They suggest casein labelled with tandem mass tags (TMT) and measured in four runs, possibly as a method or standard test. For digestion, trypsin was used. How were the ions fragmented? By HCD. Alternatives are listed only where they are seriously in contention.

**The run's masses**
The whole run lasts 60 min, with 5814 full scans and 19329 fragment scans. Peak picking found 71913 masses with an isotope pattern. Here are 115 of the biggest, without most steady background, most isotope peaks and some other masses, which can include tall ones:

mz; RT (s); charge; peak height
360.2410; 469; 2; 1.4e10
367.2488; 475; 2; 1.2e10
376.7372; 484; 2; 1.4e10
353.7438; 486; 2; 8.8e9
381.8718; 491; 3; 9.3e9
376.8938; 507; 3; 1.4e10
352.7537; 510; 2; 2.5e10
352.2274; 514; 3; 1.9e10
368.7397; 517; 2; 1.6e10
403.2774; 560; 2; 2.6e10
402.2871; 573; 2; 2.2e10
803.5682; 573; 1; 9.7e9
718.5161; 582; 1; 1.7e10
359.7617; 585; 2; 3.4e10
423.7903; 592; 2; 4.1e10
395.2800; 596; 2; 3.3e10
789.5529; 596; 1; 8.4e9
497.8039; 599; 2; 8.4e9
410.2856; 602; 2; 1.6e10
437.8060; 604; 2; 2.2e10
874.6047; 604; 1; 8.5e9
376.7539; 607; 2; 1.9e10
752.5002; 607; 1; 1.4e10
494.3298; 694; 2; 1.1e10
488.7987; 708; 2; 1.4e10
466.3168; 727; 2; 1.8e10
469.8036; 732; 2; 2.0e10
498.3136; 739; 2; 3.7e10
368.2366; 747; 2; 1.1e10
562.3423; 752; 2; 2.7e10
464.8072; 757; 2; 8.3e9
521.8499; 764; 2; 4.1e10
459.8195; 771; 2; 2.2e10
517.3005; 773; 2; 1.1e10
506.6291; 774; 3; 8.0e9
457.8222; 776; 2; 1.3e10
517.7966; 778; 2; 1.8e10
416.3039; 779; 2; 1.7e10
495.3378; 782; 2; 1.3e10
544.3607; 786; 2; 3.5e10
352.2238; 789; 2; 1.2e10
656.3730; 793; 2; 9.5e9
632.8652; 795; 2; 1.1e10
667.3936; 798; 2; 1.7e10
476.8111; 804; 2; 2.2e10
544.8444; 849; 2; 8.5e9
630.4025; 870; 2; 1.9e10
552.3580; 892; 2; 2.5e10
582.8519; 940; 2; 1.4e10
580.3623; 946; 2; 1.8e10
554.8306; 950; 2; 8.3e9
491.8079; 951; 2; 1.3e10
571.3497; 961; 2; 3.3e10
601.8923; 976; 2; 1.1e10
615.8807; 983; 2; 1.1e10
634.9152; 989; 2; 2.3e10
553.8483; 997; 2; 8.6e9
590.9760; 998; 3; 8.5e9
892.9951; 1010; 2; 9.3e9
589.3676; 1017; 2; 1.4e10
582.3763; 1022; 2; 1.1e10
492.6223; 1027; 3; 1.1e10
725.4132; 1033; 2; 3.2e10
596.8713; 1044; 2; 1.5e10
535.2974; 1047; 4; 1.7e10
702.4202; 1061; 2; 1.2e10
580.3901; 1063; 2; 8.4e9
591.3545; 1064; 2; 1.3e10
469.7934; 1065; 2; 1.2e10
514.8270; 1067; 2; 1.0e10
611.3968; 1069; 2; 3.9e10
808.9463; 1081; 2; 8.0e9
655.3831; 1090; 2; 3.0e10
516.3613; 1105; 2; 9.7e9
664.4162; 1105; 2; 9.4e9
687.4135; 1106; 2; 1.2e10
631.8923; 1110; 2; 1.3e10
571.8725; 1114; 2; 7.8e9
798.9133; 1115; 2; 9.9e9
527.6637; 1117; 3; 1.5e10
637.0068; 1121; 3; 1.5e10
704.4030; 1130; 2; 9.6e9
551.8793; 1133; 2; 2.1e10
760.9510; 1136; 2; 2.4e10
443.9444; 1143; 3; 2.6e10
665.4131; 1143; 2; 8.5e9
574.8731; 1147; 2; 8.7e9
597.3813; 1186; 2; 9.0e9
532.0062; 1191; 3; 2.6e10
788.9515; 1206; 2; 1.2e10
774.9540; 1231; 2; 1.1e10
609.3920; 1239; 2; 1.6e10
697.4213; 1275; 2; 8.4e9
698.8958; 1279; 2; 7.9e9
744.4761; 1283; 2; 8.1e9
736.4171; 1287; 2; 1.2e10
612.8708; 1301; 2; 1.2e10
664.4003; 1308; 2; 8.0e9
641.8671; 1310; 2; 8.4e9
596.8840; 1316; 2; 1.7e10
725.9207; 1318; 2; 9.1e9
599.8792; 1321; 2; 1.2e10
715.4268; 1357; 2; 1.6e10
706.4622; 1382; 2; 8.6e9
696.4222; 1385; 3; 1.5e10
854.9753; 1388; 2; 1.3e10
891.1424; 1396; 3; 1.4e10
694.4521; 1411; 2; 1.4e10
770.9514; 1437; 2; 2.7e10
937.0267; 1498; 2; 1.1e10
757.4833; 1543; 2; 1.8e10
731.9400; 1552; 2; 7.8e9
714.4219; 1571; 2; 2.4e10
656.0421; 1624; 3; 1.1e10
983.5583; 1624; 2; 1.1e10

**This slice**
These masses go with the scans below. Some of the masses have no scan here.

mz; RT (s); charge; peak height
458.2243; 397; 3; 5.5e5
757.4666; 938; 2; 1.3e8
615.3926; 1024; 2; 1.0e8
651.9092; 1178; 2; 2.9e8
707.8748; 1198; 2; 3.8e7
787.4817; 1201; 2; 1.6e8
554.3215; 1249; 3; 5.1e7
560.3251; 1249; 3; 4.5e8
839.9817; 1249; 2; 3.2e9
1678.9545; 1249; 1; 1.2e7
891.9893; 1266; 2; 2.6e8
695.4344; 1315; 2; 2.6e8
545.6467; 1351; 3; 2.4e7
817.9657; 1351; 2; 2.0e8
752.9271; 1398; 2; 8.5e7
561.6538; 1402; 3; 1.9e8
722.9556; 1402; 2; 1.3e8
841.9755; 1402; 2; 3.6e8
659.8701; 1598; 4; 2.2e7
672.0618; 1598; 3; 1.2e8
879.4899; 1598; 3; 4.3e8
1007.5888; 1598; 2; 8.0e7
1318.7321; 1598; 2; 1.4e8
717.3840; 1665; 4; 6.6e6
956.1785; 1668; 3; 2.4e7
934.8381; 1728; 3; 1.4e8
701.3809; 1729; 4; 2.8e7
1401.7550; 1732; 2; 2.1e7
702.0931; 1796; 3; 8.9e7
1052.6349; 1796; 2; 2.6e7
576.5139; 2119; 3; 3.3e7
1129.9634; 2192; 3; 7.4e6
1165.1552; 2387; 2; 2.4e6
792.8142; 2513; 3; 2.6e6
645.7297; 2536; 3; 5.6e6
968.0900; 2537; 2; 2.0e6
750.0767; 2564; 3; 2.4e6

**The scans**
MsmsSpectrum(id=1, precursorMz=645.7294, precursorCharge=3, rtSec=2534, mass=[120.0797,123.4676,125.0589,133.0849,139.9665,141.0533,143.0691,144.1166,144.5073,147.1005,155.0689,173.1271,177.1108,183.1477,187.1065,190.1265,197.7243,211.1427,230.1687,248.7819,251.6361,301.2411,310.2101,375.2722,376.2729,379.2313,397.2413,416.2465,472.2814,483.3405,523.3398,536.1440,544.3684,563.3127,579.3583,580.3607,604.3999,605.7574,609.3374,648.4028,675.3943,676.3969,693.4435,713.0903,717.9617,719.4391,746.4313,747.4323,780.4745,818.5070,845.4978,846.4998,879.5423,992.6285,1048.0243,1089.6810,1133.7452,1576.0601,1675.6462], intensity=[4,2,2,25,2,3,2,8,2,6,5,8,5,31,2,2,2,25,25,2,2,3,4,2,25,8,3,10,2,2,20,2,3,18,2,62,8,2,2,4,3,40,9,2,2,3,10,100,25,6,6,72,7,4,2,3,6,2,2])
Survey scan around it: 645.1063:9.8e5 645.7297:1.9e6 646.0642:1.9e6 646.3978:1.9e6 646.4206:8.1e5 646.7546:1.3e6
Top hit: [+229.1629]-WFLAVPLVSLGFK[+229.1629] (prob. 0.99)
Fragment ions: 376.2729: y1; 523.3398: y2; 580.3607: y3; 693.4435: y4; 780.4745: y5; 879.5423: y6; 992.6285: y7; 1089.6810: y8; 416.2465: b1; 563.3127: b2; 676.3969: b3; 747.4323: b4; 846.4998: b5; 648.4028: a3; 719.4391: a4; 818.5070: a5; 183.1477: int. PL-CO; 187.1065: int. VS; 211.1427: int. PL; 310.2101: int. VPL; 397.2413: int. PLVS; 120.0797: immonium F; 230.1687: cleaved tag

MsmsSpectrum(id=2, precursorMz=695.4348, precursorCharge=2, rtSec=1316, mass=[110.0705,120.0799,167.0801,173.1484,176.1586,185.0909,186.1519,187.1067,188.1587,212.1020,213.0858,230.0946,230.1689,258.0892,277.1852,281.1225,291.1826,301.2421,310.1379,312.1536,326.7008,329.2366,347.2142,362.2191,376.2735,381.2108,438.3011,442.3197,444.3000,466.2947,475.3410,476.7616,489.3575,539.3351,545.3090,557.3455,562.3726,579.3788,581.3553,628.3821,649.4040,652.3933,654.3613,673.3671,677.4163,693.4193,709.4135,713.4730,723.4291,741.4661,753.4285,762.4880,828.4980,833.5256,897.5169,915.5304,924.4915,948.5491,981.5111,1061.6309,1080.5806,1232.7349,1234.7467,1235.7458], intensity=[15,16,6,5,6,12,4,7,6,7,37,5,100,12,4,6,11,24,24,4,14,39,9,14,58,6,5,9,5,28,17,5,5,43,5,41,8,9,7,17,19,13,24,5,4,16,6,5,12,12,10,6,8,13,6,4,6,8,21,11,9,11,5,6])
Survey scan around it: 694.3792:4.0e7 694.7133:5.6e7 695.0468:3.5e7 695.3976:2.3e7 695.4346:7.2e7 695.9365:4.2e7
Top hit: [+229.1629]-VLDALSSVK[+229.1629] (prob. 0.99)
Fragment ions: 376.2735: y1; 475.3410: y2; 562.3726: y3; 649.4040: y4; 762.4880: y5; 833.5256: y6; 948.5491: y7; 1061.6309: y8; 329.2366: b1; 442.3197: b2; 557.3455: b3; 628.3821: b4; 741.4661: b5; 828.4980: b6; 915.5304: b7; 539.3351: b3-H2O; 897.5169: b7-H2O; 301.2421: a1; 713.4730: a5; 230.1689: cleaved tag

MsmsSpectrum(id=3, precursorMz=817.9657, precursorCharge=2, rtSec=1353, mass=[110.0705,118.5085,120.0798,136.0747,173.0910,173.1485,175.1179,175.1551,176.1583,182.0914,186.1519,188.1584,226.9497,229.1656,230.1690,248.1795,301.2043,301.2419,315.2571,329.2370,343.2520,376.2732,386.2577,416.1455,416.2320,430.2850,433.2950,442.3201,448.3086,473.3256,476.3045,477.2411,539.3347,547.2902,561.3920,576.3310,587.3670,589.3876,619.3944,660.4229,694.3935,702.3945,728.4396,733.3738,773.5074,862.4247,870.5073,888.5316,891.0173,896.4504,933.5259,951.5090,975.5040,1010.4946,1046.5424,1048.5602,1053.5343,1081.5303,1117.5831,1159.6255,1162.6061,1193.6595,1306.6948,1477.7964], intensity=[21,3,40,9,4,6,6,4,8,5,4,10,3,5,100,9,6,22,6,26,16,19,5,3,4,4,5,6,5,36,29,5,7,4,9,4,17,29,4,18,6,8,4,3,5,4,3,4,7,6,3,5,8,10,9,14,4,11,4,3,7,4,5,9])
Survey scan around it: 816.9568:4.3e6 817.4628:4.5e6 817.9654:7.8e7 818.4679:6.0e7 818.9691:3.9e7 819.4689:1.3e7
Top hit: [+229.1629]-VFLALC[+57.0215]DNPK[+229.1629] (prob. 0.99)
Fragment ions: 376.2732: y1; 473.3256: y2; 587.3670: y3; 702.3945: y4; 862.4247: y5; 975.5040: y6; 1046.5424: y7; 1159.6255: y8; 1306.6948: y9; 329.2370: b1; 476.3045: b2; 589.3876: b3; 660.4229: b4; 773.5074: b5; 1048.5602: b7; 1162.6061: b8; 301.2419: a1; 448.3086: a2; 561.3920: a3; 120.0798: immonium F; 230.1690: cleaved tag

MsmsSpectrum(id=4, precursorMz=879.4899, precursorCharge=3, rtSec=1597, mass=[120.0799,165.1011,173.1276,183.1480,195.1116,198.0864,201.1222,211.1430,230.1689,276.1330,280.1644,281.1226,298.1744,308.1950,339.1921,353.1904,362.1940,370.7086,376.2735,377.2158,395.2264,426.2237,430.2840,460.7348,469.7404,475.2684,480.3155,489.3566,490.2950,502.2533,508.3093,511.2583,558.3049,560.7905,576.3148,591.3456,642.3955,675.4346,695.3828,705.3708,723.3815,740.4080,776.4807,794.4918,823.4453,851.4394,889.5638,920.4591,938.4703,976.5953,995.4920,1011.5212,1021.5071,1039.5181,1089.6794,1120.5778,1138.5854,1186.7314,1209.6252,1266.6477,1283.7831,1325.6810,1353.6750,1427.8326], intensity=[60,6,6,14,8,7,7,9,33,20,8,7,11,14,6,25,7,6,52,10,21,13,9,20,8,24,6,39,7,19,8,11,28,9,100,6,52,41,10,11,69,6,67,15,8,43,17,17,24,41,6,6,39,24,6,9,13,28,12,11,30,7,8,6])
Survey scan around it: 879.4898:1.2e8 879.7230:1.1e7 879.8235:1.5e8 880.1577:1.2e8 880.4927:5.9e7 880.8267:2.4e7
Top hit: [+229.1629]-SSATFQSTVAGSPPISITWLK[+229.1629] (prob. 0.99)
Fragment ions: 376.2735: y1; 489.3566: y2; 675.4346: y3; 776.4807: y4; 889.5638: y5; 976.5953: y6; 1089.6794: y7; 1186.7314: y8; 1283.7831: y9; 642.3955: y9^2; 1427.8326: y11; 475.2684: b3; 576.3148: b4; 723.3815: b5; 851.4394: b6; 938.4703: b7; 1039.5181: b8; 1138.5854: b9; 1209.6252: b10; 1266.6477: b11; 1353.6750: b12; 558.3049: b4-H2O; 705.3708: b5-H2O; 920.4591: b7-H2O; 1021.5071: b8-H2O; 1120.5778: b9-H2O; 695.3828: a5; 823.4453: a6; 1011.5212: a8; 1325.6810: a12; 173.1276: int. TV-CO; 183.1480: int. PI-CO; 195.1116: int. PP; 201.1222: int. TV; 211.1430: int. PI; 276.1330: int. FQ; 280.1644: int. PIS-H2O; 298.1744: int. PIS; 308.1950: int. PPI; 395.2264: int. SPPI; 508.3093: int. PPISI; 120.0799: immonium F; 230.1689: cleaved tag

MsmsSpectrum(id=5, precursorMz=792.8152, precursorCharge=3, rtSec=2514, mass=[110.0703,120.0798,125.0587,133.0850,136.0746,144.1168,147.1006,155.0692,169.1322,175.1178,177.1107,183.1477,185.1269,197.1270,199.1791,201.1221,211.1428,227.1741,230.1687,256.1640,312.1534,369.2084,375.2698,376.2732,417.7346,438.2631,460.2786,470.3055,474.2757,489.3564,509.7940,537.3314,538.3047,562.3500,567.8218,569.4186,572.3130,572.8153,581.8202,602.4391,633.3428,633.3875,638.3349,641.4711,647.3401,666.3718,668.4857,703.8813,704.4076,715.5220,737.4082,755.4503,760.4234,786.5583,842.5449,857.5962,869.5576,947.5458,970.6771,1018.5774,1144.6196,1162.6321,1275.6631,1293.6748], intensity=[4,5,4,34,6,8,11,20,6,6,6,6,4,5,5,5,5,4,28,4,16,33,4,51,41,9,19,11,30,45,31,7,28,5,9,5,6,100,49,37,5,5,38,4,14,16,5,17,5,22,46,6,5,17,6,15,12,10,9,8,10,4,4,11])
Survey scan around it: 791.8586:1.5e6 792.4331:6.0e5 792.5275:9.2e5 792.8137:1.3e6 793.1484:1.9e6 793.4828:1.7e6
Top hit: [+229.1629]-AHVEAPIAGSMILAAILLK[+229.1629] (prob. 0.99)
Fragment ions: 376.2732: y1; 489.3564: y2; 602.4391: y3; 715.5220: y4; 786.5583: y5; 857.5962: y6; 970.6771: y7; 438.2631: b2; 537.3314: b3; 666.3718: b4; 737.4082: b5; 369.2084: b5^2; 417.7346: b6^2; 947.5458: b7; 474.2757: b7^2; 1018.5774: b8; 509.7940: b8^2; 538.3047: b9^2; 1162.6321: b10; 581.8202: b10^2; 1293.6748: b11; 647.3401: b11^2; 703.8813: b12^2; 760.4234: b13^2; 1144.6196: b10-H2O; 572.8153: b10-H2O^2; 1275.6631: b11-H2O; 638.3349: b11-H2O^2; 183.1477: int. PI-CO; 185.1269: int. IA; 199.1791: int. IL-CO; 211.1428: int. PI; 227.1741: int. IL; 256.1640: int. LAA; 110.0703: immonium H; 230.1687: cleaved tag

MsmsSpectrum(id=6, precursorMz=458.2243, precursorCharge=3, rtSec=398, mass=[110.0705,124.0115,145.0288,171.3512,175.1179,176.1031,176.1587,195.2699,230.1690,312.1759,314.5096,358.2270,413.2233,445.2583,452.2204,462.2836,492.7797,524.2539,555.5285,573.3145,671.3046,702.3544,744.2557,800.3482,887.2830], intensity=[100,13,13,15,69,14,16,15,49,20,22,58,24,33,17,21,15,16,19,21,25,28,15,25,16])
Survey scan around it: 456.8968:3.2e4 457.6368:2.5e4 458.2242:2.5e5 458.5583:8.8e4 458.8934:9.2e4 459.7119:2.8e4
Top hit: [+229.1629]-QSQEEETHR (prob. 0.99)
Fragment ions: 175.1179: y1; 312.1759: y2; 413.2233: y3; 671.3046: y5; 800.3482: y6; 358.2270: b1; 445.2583: b2; 573.3145: b3; 702.3544: b4; 524.2539: y4-H2O; 452.2204: prec-H2O^3; 110.0705: immonium H; 230.1690: cleaved tag

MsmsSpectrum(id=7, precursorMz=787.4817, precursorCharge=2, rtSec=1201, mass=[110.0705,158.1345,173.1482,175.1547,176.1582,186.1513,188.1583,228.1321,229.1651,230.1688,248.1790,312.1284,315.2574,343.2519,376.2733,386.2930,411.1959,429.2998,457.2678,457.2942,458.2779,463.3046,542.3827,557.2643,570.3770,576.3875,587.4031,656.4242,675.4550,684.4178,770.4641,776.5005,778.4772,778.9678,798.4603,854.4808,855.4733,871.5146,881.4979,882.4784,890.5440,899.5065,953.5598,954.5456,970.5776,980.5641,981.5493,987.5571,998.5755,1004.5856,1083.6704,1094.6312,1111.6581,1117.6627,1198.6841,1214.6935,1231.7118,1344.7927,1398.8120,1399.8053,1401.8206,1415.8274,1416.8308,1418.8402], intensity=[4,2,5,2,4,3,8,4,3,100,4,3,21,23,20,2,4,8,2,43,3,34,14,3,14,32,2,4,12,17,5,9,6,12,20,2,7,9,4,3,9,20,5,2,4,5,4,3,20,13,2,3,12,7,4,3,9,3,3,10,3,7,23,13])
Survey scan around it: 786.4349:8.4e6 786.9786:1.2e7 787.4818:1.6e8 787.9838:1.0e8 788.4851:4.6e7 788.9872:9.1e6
Top hit: [+229.1629]-LNLNNTVLSK[+229.1629] (prob. 0.99)
Fragment ions: 376.2733: y1; 463.3046: y2; 576.3875: y3; 675.4550: y4; 776.5005: y5; 890.5440: y6; 1004.5856: y7; 1117.6627: y8; 1231.7118: y9; 343.2519: b1; 457.2942: b2; 570.3770: b3; 684.4178: b4; 798.4603: b5; 899.5065: b6; 998.5755: b7; 1111.6581: b8; 1198.6841: b9; 987.5571: y7-NH3; 1214.6935: y9-NH3; 881.4979: b6-H2O; 882.4784: b6-NH3; 980.5641: b7-H2O; 981.5493: b7-NH3; 1094.6312: b8-NH3; 315.2574: a1; 429.2998: a2; 542.3827: a3; 656.4242: a4; 770.4641: a5; 871.5146: a6; 970.5776: a7; 1083.6704: a8; 778.4772: prec-H2O^2; 778.9678: prec-NH3^2; 228.1321: int. NL; 230.1688: cleaved tag

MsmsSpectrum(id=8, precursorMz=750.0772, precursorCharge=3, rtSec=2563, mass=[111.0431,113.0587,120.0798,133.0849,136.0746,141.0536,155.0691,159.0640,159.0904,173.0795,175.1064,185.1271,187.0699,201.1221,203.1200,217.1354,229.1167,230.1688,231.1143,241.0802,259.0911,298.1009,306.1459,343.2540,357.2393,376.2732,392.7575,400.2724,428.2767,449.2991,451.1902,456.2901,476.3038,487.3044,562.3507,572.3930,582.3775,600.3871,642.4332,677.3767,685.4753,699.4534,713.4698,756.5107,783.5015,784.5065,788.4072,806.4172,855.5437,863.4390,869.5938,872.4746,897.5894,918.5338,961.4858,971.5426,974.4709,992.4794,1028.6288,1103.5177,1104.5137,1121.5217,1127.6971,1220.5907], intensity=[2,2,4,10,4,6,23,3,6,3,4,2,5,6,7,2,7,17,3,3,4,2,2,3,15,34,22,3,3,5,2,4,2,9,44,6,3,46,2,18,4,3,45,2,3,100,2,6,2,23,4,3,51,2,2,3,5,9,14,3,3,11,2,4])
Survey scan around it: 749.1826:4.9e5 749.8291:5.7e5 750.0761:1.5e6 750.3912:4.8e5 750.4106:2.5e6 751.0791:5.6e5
Top hit: [+229.1629]-LGSLIALMVEEGEDWK[+229.1629] (prob. 0.99)
Fragment ions: 376.2732: y1; 562.3507: y2; 677.3767: y3; 806.4172: y4; 863.4390: y5; 992.4794: y6; 1121.5217: y7; 1220.5907: y8; 343.2540: b1; 400.2724: b2; 487.3044: b3; 600.3871: b4; 713.4698: b5; 784.5065: b6; 897.5894: b7; 1028.6288: b8; 1127.6971: b9; 788.4072: y4-H2O; 974.4709: y6-H2O; 1103.5177: y7-H2O; 582.3775: b4-H2O; 572.3930: a4; 685.4753: a5; 756.5107: a6; 869.5938: a7; 185.1271: int. IA; 187.0699: int. EG; 201.1221: int. SL; 203.1200: int. MV-CO; 229.1167: int. VE; 231.1143: int. MV; 241.0802: int. EE-H2O; 259.0911: int. EE; 159.0904: immonium W; 230.1688: cleaved tag; 1104.5137: y7-H2O isotope

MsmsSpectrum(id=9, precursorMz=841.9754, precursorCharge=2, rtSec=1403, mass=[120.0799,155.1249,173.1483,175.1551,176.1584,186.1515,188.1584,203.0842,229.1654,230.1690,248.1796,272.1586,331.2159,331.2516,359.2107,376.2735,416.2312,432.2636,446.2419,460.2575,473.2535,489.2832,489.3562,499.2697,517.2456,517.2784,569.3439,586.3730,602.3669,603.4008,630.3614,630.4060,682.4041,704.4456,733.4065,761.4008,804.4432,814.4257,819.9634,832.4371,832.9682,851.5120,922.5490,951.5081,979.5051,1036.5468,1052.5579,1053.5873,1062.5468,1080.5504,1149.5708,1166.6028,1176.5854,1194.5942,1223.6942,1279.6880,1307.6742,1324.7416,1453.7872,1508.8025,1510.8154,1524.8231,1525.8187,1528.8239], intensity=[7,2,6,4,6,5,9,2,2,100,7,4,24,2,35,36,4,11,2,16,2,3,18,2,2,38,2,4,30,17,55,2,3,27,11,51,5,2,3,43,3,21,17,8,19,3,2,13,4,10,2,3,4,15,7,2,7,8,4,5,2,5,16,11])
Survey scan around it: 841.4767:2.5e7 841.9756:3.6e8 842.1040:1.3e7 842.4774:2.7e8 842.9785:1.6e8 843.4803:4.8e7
Top hit: [+229.1629]-ETGLMAFTNLK[+229.1629] (prob. 0.99)
Fragment ions: 376.2735: y1; 489.3562: y2; 603.4008: y3; 704.4456: y4; 851.5120: y5; 922.5490: y6; 1053.5873: y7; 1223.6942: y9; 1324.7416: y10; 359.2107: b1; 460.2575: b2; 517.2784: b3; 630.3614: b4; 761.4008: b5; 832.4371: b6; 979.5051: b7; 1080.5504: b8; 1194.5942: b9; 1307.6742: b10; 586.3730: y3-NH3; 499.2697: b3-H2O; 814.4257: b6-H2O; 1062.5468: b8-H2O; 1176.5854: b9-H2O; 331.2159: a1; 432.2636: a2; 489.2832: a3; 602.3669: a4; 733.4065: a5; 804.4432: a6; 951.5081: a7; 1052.5579: a8; 1166.6028: a9; 1279.6880: a10; 832.9682: prec-H2O^2; 203.0842: int. MA; 272.1586: int. TGL; 120.0799: immonium F; 230.1690: cleaved tag

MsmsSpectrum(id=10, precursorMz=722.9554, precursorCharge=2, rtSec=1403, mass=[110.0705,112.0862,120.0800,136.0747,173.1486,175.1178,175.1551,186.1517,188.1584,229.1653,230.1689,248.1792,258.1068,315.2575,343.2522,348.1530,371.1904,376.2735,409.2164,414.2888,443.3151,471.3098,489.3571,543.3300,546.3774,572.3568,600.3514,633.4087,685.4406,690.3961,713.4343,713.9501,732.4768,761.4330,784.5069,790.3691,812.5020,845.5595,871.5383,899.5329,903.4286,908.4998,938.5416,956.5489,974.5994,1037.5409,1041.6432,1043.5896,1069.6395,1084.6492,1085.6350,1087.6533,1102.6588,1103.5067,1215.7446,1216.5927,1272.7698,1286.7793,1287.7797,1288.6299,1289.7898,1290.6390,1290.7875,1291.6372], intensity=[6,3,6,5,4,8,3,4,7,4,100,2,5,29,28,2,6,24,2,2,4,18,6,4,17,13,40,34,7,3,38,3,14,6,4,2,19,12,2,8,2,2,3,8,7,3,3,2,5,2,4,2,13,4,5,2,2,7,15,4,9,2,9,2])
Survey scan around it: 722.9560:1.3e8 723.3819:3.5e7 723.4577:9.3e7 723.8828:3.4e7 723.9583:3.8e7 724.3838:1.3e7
Top hit: [+229.1629]-IQELVSGLK[+229.1629] (prob. 0.99)
Fragment ions: 376.2735: y1; 489.3571: y2; 546.3774: y3; 633.4087: y4; 732.4768: y5; 845.5595: y6; 974.5994: y7; 1102.6588: y8; 343.2522: b1; 471.3098: b2; 600.3514: b3; 713.4343: b4; 812.5020: b5; 899.5329: b6; 956.5489: b7; 1069.6395: b8; 1084.6492: y8-H2O; 1085.6350: y8-NH3; 938.5416: b7-H2O; 315.2575: a1; 443.3151: a2; 572.3568: a3; 685.4406: a4; 784.5069: a5; 871.5383: a6; 1041.6432: a8; 713.9501: prec-H2O^2; 258.1068: int. QE; 371.1904: int. QEL; 230.1689: cleaved tag

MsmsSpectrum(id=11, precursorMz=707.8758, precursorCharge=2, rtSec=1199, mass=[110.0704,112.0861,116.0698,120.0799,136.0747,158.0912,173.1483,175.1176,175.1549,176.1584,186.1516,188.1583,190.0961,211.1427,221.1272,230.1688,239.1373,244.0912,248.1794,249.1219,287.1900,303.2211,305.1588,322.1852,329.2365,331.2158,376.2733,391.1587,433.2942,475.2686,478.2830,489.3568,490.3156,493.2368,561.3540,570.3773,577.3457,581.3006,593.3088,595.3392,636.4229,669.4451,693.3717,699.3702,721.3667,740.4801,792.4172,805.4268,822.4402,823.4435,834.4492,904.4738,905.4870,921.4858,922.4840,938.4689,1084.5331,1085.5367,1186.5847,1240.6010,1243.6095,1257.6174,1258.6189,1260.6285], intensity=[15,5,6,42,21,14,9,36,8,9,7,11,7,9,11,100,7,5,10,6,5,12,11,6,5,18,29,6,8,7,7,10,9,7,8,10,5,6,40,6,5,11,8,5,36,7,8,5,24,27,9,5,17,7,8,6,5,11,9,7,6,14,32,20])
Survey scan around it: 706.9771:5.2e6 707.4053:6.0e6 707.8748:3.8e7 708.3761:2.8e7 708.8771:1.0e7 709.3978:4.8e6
Top hit: [+229.1629]-TFDQISATFR (prob. 0.99)
Fragment ions: 175.1176: y1; 322.1852: y2; 581.3006: y5; 822.4402: y7; 1084.5331: y9; 331.2158: b1; 478.2830: b2; 593.3088: b3; 721.3667: b4; 834.4492: b5; 921.4858: b6; 158.0912: y1-NH3; 305.1588: y2-NH3; 303.2211: a1; 693.3717: a4; 391.1587: int. FDQ; 112.0861: immonium R-NH3; 120.0799: immonium F; 230.1688: cleaved tag; 922.4840: b6 isotope

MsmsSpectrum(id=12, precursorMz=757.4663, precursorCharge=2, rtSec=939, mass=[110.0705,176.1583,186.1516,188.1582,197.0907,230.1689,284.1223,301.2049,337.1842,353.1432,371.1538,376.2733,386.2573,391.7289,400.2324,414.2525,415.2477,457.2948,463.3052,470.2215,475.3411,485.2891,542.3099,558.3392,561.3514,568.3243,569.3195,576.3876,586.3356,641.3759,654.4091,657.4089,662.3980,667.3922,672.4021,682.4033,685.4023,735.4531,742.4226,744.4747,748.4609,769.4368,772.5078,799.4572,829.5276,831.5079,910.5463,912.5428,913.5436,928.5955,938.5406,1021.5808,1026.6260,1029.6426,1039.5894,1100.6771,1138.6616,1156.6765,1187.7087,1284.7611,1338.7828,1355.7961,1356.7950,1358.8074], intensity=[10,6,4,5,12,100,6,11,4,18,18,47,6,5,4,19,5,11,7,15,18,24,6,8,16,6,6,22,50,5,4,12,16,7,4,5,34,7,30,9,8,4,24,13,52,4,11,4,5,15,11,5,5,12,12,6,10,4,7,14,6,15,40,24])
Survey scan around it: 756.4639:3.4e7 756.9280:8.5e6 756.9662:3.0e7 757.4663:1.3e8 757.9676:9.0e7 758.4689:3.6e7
Top hit: [+229.1629]-PSATVGPVTVK[+229.1629] (prob. 0.99)
Fragment ions: 376.2733: y1; 475.3411: y2; 576.3876: y3; 772.5078: y5; 829.5276: y6; 928.5955: y7; 1029.6426: y8; 1100.6771: y9; 1187.7087: y10; 414.2525: b2; 485.2891: b3; 586.3356: b4; 685.4023: b5; 742.4226: b6; 938.5406: b8; 1039.5894: b9; 1138.6616: b10; 568.3243: b4-H2O; 667.3922: b5-H2O; 1021.5808: b9-H2O; 386.2573: a2; 457.2948: a3; 558.3392: a4; 657.4089: a5; 910.5463: a8; 748.4609: prec-H2O^2; 230.1689: cleaved tag

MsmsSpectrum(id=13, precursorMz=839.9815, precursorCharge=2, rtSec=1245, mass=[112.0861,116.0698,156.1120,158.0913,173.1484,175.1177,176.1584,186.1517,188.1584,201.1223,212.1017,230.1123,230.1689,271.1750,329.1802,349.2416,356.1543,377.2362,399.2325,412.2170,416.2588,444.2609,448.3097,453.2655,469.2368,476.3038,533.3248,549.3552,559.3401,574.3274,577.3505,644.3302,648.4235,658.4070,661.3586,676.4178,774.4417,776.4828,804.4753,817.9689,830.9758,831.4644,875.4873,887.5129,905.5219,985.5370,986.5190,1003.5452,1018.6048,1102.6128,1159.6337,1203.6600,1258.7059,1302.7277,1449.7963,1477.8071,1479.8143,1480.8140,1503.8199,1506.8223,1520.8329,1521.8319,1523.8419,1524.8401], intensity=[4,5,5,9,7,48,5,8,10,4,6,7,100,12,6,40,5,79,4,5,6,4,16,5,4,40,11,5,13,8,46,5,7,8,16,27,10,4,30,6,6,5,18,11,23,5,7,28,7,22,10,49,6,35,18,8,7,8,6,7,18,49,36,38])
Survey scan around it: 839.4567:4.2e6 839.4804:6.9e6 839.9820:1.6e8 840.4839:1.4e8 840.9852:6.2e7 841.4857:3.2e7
Top hit: [+229.1629]-FVTVQTISGTGALR (prob. 0.99)
Fragment ions: 175.1177: y1; 416.2588: y4; 574.3274: y6; 661.3586: y7; 774.4417: y8; 875.4873: y9; 1003.5452: y10; 1102.6128: y11; 1203.6600: y12; 1302.7277: y13; 377.2362: b1; 476.3038: b2; 577.3505: b3; 676.4178: b4; 804.4753: b5; 905.5219: b6; 1018.6048: b7; 158.0913: y1-NH3; 271.1750: y2-NH3; 399.2325: y4-NH3; 644.3302: y7-NH3; 985.5370: y10-H2O; 986.5190: y10-NH3; 559.3401: b3-H2O; 658.4070: b4-H2O; 887.5129: b6-H2O; 349.2416: a1; 448.3097: a2; 549.3552: a3; 648.4235: a4; 776.4828: a5; 830.9758: prec-H2O^2; 831.4644: prec-NH3^2; 201.1223: int. VT; 212.1017: int. QT-H2O; 230.1123: int. QT; 329.1802: int. TVQ; 112.0861: immonium R-NH3; 230.1689: cleaved tag

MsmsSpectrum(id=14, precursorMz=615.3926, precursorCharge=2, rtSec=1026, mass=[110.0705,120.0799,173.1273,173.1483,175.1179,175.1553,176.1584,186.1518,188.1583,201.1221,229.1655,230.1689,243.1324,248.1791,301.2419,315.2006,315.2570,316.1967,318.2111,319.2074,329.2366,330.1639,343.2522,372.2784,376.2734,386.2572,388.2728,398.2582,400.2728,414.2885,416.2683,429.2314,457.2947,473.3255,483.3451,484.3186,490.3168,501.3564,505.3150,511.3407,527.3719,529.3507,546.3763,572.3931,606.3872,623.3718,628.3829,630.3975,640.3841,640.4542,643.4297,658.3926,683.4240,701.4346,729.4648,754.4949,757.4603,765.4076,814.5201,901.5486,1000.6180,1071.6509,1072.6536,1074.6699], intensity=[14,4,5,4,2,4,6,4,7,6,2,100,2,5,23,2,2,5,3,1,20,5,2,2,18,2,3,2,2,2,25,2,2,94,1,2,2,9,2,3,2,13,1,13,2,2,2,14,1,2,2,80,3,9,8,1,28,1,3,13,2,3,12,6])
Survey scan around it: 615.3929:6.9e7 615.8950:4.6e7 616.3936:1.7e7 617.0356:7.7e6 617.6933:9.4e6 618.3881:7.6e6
Top hit: [+229.1629]-VSIEVPK[+229.1629] (prob. 0.99)
Fragment ions: 376.2734: y1; 473.3255: y2; 572.3931: y3; 701.4346: y4; 814.5201: y5; 901.5486: y6; 329.2366: b1; 416.2683: b2; 529.3507: b3; 658.3926: b4; 757.4603: b5; 683.4240: y4-H2O; 398.2582: b2-H2O; 511.3407: b3-H2O; 640.3841: b4-H2O; 301.2419: a1; 388.2728: a2; 501.3564: a3; 630.3975: a4; 729.4648: a5; 606.3872: prec-H2O^2; 173.1273: int. SI-CO; 201.1221: int. SI; 243.1324: int. IE; 330.1639: int. SIE; 429.2314: int. SIEV; 230.1689: cleaved tag

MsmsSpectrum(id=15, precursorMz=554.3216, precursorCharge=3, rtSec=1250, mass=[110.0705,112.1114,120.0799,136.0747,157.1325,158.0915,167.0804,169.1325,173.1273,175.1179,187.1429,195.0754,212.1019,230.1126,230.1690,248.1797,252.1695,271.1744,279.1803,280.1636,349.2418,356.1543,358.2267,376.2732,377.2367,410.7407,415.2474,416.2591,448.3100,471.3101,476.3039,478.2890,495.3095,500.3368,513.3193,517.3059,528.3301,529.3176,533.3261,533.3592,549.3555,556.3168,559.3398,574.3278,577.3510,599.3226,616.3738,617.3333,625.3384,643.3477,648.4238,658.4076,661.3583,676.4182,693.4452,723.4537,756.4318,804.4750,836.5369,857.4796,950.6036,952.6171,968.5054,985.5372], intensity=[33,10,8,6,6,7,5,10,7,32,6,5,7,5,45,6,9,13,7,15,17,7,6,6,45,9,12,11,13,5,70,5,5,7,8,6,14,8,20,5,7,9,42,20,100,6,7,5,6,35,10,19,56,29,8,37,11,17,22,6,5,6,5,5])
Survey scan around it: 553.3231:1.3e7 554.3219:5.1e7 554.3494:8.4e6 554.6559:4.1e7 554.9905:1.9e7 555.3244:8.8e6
Against scan 13, this peptide measures about 18.01 Da lighter. Shared peaks include that scan's b1, b2, b3, b4, b5, y1, y4 and y6. Moved by the same mass: scan 13's y7 to 643.3477, y8 to 756.4318, y9 to 857.4796, y10 to 985.5372.
Top hit: [+229.1629]-FVTVQTIS[-18.0106]GTGALR (prob. 0.60); else [+229.1629]-FVTVQT[-18.0106]ISGTGALR (prob. 0.25)
Localization is not certain.
Fragment ions, assuming the first: 175.1179: y1; 416.2591: y4; 517.3059: y5; 574.3278: y6; 643.3477: y7; 756.4318: y8; 857.4796: y9; 985.5372: y10; 377.2367: b1; 476.3039: b2; 577.3510: b3; 676.4182: b4; 804.4750: b5; 158.0915: y1-NH3; 271.1744: y2-NH3; 556.3168: y6-H2O; 625.3384: y7-H2O; 968.5054: y10-NH3; 559.3398: b3-H2O; 658.4076: b4-H2O; 349.2418: a1; 448.3100: a2; 549.3555: a3; 648.4238: a4; 212.1019: int. QT-H2O; 230.1126: int. QT; 120.0799: immonium F; 230.1690: cleaved tag

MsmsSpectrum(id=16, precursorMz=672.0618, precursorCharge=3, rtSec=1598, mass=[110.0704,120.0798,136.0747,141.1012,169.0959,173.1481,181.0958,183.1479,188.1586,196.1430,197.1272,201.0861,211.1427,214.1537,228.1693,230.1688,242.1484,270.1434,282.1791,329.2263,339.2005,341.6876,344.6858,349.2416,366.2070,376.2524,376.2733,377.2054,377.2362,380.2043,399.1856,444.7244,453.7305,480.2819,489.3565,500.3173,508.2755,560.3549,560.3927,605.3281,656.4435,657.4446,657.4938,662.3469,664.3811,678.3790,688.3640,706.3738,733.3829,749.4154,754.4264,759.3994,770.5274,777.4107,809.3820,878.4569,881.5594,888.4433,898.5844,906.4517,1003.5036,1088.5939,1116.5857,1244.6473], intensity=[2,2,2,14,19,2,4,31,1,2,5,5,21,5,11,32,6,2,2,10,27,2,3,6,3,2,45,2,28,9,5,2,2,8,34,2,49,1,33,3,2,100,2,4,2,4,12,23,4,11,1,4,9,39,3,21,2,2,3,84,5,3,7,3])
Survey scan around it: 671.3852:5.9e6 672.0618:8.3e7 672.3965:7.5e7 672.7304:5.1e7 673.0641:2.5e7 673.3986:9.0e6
Top hit: [+229.1629]-FMPTAEPLQLPAIK[+229.1629] (prob. 0.99)
Fragment ions: 376.2733: y1; 489.3565: y2; 560.3927: y3; 657.4446: y4; 329.2263: y4^2; 770.5274: y5; 898.5844: y6; 377.2362: b1; 508.2755: b2; 605.3281: b3; 706.3738: b4; 777.4107: b5; 906.4517: b6; 1003.5036: b7; 1116.5857: b8; 1244.6473: b9; 881.5594: y6-NH3; 688.3640: b4-H2O; 759.3994: b5-H2O; 888.4433: b6-H2O; 349.2416: a1; 480.2819: a2; 678.3790: a4; 749.4154: a5; 878.4569: a6; 1088.5939: a8; 141.1012: int. PA-CO; 169.0959: int. PA; 183.1479: int. PL-CO; 201.0861: int. AE; 211.1427: int. PL; 214.1537: int. LQ-CO; 242.1484: int. LQ; 270.1434: int. PTA; 282.1791: int. LPA; 339.2005: int. PLQ; 399.1856: int. PTAE; 120.0798: immonium F; 230.1688: cleaved tag

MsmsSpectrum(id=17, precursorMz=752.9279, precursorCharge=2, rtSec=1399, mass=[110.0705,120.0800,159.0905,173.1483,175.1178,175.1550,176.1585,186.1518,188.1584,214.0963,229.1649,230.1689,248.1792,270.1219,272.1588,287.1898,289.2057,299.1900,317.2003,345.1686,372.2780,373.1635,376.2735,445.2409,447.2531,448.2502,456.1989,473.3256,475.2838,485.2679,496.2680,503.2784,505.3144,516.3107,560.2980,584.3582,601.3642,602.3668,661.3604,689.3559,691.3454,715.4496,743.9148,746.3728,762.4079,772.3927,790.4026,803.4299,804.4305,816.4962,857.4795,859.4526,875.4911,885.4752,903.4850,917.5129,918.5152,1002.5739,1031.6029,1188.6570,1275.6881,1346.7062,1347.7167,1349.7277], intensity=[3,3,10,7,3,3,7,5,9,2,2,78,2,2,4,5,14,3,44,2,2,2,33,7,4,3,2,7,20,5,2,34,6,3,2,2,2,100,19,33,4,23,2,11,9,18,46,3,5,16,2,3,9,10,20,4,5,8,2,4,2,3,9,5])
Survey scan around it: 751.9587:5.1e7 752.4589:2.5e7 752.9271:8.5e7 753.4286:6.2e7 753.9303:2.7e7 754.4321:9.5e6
Top hit: [+229.1629]-SWWTLPEK[+229.1629] (prob. 0.99)
Fragment ions: 376.2735: y1; 505.3144: y2; 602.3668: y3; 715.4496: y4; 816.4962: y5; 1002.5739: y6; 1188.6570: y7; 317.2003: b1; 503.2784: b2; 689.3559: b3; 790.4026: b4; 903.4850: b5; 584.3582: y3-H2O; 485.2679: b2-H2O; 772.3927: b4-H2O; 885.4752: b5-H2O; 289.2057: a1; 475.2838: a2; 661.3604: a3; 762.4079: a4; 875.4911: a5; 743.9148: prec-H2O^2; 345.1686: int. WW-CO; 373.1635: int. WW; 159.0905: immonium W; 230.1689: cleaved tag

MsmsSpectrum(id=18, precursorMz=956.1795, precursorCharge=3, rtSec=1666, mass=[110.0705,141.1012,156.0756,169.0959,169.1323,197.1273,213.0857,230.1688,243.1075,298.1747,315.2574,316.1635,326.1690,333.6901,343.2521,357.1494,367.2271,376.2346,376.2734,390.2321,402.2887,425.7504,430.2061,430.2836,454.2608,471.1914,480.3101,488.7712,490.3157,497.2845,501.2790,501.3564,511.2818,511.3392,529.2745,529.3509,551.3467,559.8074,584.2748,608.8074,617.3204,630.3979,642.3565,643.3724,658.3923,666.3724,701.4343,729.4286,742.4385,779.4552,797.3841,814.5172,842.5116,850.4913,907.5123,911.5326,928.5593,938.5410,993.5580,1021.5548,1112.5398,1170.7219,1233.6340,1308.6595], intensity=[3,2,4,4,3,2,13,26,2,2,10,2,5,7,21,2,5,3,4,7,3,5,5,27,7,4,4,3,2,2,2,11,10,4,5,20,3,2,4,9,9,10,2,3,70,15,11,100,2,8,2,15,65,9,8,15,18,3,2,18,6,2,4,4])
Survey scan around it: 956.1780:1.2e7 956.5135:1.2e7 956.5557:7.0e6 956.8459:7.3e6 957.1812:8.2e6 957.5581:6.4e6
Top hit: [+229.1629]-HIADLAGNPDLVLPVPAFNVINGGSH (prob. 0.99)
Fragment ions: 156.0756: y1; 243.1075: y2; 357.1494: y4; 471.1914: y5; 584.2748: y6; 797.3841: y8; 1112.5398: y11; 1308.6595: y13; 367.2271: b1; 480.3101: b2; 551.3467: b3; 666.3724: b4; 333.6901: b4^2; 779.4552: b5; 390.2321: b5^2; 850.4913: b6; 425.7504: b6^2; 907.5123: b7; 454.2608: b7^2; 1021.5548: b8; 511.2818: b8^2; 559.8074: b9^2; 1233.6340: b10; 617.3204: b10^2; 608.8074: b10-NH3^2; 993.5580: a8; 316.1635: int. PAF; 326.1690: int. PDL; 430.2061: int. PAFN; 529.2745: int. PAFNV; 642.3565: int. PAFNVI; 110.0705: immonium H; 230.1688: cleaved tag

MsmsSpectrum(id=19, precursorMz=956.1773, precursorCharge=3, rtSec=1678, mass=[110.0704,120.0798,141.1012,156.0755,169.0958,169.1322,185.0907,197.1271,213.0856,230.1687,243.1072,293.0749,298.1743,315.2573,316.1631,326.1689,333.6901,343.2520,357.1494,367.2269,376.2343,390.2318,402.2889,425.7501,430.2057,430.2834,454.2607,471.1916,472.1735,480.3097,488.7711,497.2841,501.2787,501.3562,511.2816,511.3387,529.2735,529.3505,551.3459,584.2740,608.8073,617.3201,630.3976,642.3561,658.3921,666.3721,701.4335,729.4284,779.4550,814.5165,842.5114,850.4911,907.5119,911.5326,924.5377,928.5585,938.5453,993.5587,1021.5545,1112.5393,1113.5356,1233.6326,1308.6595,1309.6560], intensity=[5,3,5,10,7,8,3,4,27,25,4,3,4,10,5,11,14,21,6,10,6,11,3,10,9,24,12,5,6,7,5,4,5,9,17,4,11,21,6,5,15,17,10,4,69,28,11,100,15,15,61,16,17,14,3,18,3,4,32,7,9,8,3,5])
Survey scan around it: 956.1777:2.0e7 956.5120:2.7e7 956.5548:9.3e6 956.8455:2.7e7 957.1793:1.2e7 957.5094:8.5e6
The same precursor as scan 18 and at about the same time. Recurring here: scan 18's b10^2, y1, y2, y4, y5, y6, y11 and y13.
Top hit: [+229.1629]-HIADLAGNPDLVLPVPAFNVINGGSH (prob. 0.99)
Fragment ions: 156.0755: y1; 243.1072: y2; 357.1494: y4; 471.1916: y5; 584.2740: y6; 1112.5393: y11; 1308.6595: y13; 367.2269: b1; 480.3097: b2; 551.3459: b3; 666.3721: b4; 333.6901: b4^2; 779.4550: b5; 390.2318: b5^2; 850.4911: b6; 425.7501: b6^2; 907.5119: b7; 454.2607: b7^2; 1021.5545: b8; 511.2816: b8^2; 1233.6326: b10; 617.3201: b10^2; 608.8073: b10-NH3^2; 993.5587: a8; 316.1631: int. PAF; 326.1689: int. PDL; 430.2057: int. PAFN; 529.2735: int. PAFNV; 642.3561: int. PAFNVI; 110.0704: immonium H; 120.0798: immonium F; 230.1687: cleaved tag; 1113.5356: y11 isotope

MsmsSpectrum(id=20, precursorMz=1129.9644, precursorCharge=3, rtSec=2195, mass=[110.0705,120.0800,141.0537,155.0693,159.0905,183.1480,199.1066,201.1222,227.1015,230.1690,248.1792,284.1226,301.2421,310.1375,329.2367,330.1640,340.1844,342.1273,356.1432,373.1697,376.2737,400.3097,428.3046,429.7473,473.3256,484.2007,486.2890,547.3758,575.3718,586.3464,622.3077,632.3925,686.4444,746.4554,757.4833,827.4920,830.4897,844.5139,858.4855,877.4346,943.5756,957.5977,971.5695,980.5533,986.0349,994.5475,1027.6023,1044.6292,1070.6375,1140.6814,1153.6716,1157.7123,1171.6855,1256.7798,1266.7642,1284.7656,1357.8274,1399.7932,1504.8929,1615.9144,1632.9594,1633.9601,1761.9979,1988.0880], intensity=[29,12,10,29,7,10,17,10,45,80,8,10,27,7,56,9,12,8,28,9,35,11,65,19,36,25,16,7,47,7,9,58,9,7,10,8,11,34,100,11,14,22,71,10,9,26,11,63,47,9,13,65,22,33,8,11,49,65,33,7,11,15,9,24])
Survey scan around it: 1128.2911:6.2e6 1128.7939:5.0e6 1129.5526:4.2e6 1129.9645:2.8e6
Top hit: [+229.1629]-VVFGPELVTLDPEEQFTVLSLSAGRPK[+229.1629] as its M+1 isotope (prob. 0.99)
Fragment ions: 376.2737: y1; 473.3256: y2; 686.4444: y4; 757.4833: y5; 844.5139: y6; 957.5977: y7; 1044.6292: y8; 1157.7123: y9; 1256.7798: y10; 1357.8274: y11; 1504.8929: y12; 1632.9594: y13; 1761.9979: y14; 1988.0880: y16; 994.5475: y16^2; 329.2367: b1; 428.3046: b2; 575.3718: b3; 632.3925: b4; 858.4855: b6; 971.5695: b7; 1070.6375: b8; 1171.6855: b9; 1284.7656: b10; 1399.7932: b11; 827.4920: y6-NH3; 1027.6023: y8-NH3; 1140.6814: y9-NH3; 1615.9144: y13-NH3; 986.0349: y16-NH3^2; 1153.6716: b9-H2O; 1266.7642: b10-H2O; 301.2421: a1; 400.3097: a2; 547.3758: a3; 830.4897: a6; 943.5756: a7; 199.1066: int. PE-CO; 201.1222: int. VT; 227.1015: int. PE; 284.1226: int. GPE; 330.1640: int. TLD; 340.1844: int. PEL; 342.1273: int. DPE; 356.1432: int. PEE; 484.2007: int. PEEQ; 120.0800: immonium F; 230.1690: cleaved tag; 1633.9601: y13 isotope

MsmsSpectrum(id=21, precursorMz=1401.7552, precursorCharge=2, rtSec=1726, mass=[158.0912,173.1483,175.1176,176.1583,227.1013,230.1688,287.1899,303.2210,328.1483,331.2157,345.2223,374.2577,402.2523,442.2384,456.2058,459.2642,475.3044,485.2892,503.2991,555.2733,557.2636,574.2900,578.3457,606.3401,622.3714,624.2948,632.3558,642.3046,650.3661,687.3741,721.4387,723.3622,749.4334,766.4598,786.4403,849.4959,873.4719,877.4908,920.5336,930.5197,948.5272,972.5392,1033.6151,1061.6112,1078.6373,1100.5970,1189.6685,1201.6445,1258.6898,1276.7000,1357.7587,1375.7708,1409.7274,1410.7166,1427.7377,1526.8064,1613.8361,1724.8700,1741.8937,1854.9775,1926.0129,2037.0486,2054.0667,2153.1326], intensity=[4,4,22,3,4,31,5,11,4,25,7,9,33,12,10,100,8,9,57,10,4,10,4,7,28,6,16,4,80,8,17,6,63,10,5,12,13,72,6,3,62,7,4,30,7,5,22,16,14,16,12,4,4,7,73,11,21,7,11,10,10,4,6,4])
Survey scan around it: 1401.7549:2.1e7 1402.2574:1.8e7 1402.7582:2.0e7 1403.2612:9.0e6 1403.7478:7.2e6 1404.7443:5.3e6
Top hit: [+229.1629]-TATFVQALQSVPETQVSVLDNGLR (prob. 0.99)
Fragment ions: 175.1176: y1; 345.2223: y3; 459.2642: y4; 574.2900: y5; 687.3741: y6; 786.4403: y7; 873.4719: y8; 972.5392: y9; 1100.5970: y10; 1201.6445: y11; 1427.7377: y13; 1526.8064: y14; 1613.8361: y15; 1741.8937: y16; 1854.9775: y17; 1926.0129: y18; 2054.0667: y19; 2153.1326: y20; 331.2157: b1; 402.2523: b2; 503.2991: b3; 650.3661: b4; 749.4334: b5; 877.4908: b6; 948.5272: b7; 1061.6112: b8; 1189.6685: b9; 1276.7000: b10; 1375.7708: b11; 158.0912: y1-NH3; 442.2384: y4-NH3; 557.2636: y5-NH3; 1409.7274: y13-H2O; 1410.7166: y13-NH3; 1724.8700: y16-NH3; 2037.0486: y19-NH3; 485.2892: b3-H2O; 632.3558: b4-H2O; 930.5197: b7-H2O; 1258.6898: b10-H2O; 1357.7587: b11-H2O; 303.2210: a1; 374.2577: a2; 475.3044: a3; 622.3714: a4; 721.4387: a5; 849.4959: a6; 920.5336: a7; 1033.6151: a8; 227.1013: int. PE; 328.1483: int. PET; 456.2058: int. PETQ; 555.2733: int. PETQV; 642.3046: int. PETQVS; 230.1688: cleaved tag

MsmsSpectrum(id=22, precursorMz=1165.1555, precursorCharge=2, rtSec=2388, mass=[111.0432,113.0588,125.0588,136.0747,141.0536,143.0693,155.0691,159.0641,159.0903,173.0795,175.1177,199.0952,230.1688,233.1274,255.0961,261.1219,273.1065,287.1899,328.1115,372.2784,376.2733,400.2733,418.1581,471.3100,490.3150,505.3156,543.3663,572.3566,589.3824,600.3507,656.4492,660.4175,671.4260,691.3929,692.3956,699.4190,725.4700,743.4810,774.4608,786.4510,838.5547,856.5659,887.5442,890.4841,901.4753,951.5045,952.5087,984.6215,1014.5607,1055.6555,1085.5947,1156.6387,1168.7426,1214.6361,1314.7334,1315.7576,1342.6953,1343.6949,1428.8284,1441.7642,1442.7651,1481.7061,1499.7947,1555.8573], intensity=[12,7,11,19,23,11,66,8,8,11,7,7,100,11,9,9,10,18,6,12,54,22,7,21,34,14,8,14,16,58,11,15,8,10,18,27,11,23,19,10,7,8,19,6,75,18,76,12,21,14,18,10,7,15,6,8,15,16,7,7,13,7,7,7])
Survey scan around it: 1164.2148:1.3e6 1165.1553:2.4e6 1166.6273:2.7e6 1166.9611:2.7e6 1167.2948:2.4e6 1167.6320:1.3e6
Top hit: [+229.1629]-GLAEVSDIAEQVLNAVNK[+229.1629] as its M+1 isotope (prob. 0.99)
Fragment ions: 376.2733: y1; 490.3150: y2; 589.3824: y3; 660.4175: y4; 774.4608: y5; 887.5442: y6; 287.1899: b1; 400.2733: b2; 471.3100: b3; 600.3507: b4; 699.4190: b5; 786.4510: b6; 901.4753: b7; 1014.5607: b8; 1085.5947: b9; 1214.6361: b10; 1342.6953: b11; 1441.7642: b12; 572.3566: y3-NH3; 372.2784: a2; 671.4260: a5; 230.1688: cleaved tag; 1343.6949: b11 isotope; 1442.7651: b12 isotope

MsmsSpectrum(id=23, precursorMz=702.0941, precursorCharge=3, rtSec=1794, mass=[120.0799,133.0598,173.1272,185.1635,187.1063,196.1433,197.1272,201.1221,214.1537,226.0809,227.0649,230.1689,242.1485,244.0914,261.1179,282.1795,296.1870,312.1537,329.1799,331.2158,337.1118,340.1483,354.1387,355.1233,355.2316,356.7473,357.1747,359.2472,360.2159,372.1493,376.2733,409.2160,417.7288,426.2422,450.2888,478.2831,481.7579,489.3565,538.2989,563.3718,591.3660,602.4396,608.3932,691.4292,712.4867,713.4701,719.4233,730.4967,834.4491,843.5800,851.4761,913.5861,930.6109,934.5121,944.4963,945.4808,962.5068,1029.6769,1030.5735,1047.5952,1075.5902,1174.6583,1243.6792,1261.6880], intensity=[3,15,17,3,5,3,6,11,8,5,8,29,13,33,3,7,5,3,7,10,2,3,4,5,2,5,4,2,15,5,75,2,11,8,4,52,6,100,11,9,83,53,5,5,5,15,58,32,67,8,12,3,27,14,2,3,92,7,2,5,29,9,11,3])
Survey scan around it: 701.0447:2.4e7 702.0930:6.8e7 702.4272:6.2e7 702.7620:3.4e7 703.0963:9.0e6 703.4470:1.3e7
Top hit: [+229.1629]-TFIQDQLVSLQILK[+229.1629] (prob. 0.99)
Fragment ions: 376.2733: y1; 489.3565: y2; 602.4396: y3; 730.4967: y4; 843.5800: y5; 930.6109: y6; 1029.6769: y7; 331.2158: b1; 478.2831: b2; 591.3660: b3; 719.4233: b4; 834.4491: b5; 962.5068: b6; 1075.5902: b7; 1174.6583: b8; 1261.6880: b9; 359.2472: y1-NH3; 712.4867: y4-H2O; 713.4701: y4-NH3; 913.5861: y6-NH3; 944.4963: b6-H2O; 945.4808: b6-NH3; 1243.6792: b9-H2O; 450.2888: a2; 563.3718: a3; 691.4292: a4; 934.5121: a6; 1047.5952: a7; 173.1272: int. SL-CO; 187.1063: int. VS; 201.1221: int. SL; 214.1537: int. IQ-CO; 242.1485: int. IQ; 244.0914: int. QD; 329.1799: int. SLQ; 355.2316: int. LQI; 357.1747: int. IQD; 372.1493: int. QDQ; 120.0799: immonium F; 230.1689: cleaved tag

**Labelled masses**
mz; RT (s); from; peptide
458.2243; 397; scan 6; [+229.1629]-QSQEEETHR
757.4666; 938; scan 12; [+229.1629]-PSATVGPVTVK[+229.1629]
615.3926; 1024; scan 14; [+229.1629]-VSIEVPK[+229.1629]
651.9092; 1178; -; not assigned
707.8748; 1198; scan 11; [+229.1629]-TFDQISATFR
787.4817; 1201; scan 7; [+229.1629]-LNLNNTVLSK[+229.1629]
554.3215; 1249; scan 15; [+229.1629]-FVTVQTIS[-18.0106]GTGALR (site uncertain)
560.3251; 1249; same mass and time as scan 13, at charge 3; [+229.1629]-FVTVQTISGTGALR
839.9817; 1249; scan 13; [+229.1629]-FVTVQTISGTGALR
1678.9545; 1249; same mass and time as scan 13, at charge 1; [+229.1629]-FVTVQTISGTGALR
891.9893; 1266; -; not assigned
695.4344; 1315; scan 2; [+229.1629]-VLDALSSVK[+229.1629]
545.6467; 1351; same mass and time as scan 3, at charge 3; [+229.1629]-VFLALC[+57.0215]DNPK[+229.1629]
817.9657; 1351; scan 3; [+229.1629]-VFLALC[+57.0215]DNPK[+229.1629]
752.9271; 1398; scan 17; [+229.1629]-SWWTLPEK[+229.1629]
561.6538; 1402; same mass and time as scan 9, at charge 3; [+229.1629]-ETGLMAFTNLK[+229.1629]
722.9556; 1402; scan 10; [+229.1629]-IQELVSGLK[+229.1629]
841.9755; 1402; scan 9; [+229.1629]-ETGLMAFTNLK[+229.1629]
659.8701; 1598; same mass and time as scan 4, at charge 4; [+229.1629]-SSATFQSTVAGSPPISITWLK[+229.1629]
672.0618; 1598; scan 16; [+229.1629]-FMPTAEPLQLPAIK[+229.1629]
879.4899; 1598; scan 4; [+229.1629]-SSATFQSTVAGSPPISITWLK[+229.1629]
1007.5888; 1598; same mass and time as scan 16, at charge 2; [+229.1629]-FMPTAEPLQLPAIK[+229.1629]
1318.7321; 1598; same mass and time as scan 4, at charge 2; [+229.1629]-SSATFQSTVAGSPPISITWLK[+229.1629]
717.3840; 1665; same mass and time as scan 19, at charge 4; [+229.1629]-HIADLAGNPDLVLPVPAFNVINGGSH
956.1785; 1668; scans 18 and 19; [+229.1629]-HIADLAGNPDLVLPVPAFNVINGGSH
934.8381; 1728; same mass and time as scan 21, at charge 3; [+229.1629]-TATFVQALQSVPETQVSVLDNGLR
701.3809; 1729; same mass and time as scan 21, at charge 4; [+229.1629]-TATFVQALQSVPETQVSVLDNGLR
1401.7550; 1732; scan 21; [+229.1629]-TATFVQALQSVPETQVSVLDNGLR
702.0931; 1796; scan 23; [+229.1629]-TFIQDQLVSLQILK[+229.1629]
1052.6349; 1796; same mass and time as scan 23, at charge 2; [+229.1629]-TFIQDQLVSLQILK[+229.1629]
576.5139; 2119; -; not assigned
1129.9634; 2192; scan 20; [+229.1629]-VVFGPELVTLDPEEQFTVLSLSAGRPK[+229.1629] as its M+1 isotope
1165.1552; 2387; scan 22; [+229.1629]-GLAEVSDIAEQVLNAVNK[+229.1629] as its M+1 isotope
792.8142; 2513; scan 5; [+229.1629]-AHVEAPIAGSMILAAILLK[+229.1629]
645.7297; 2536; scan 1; [+229.1629]-WFLAVPLVSLGFK[+229.1629]
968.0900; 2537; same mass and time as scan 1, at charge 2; [+229.1629]-WFLAVPLVSLGFK[+229.1629]
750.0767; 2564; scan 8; [+229.1629]-LGSLIALMVEEGEDWK[+229.1629]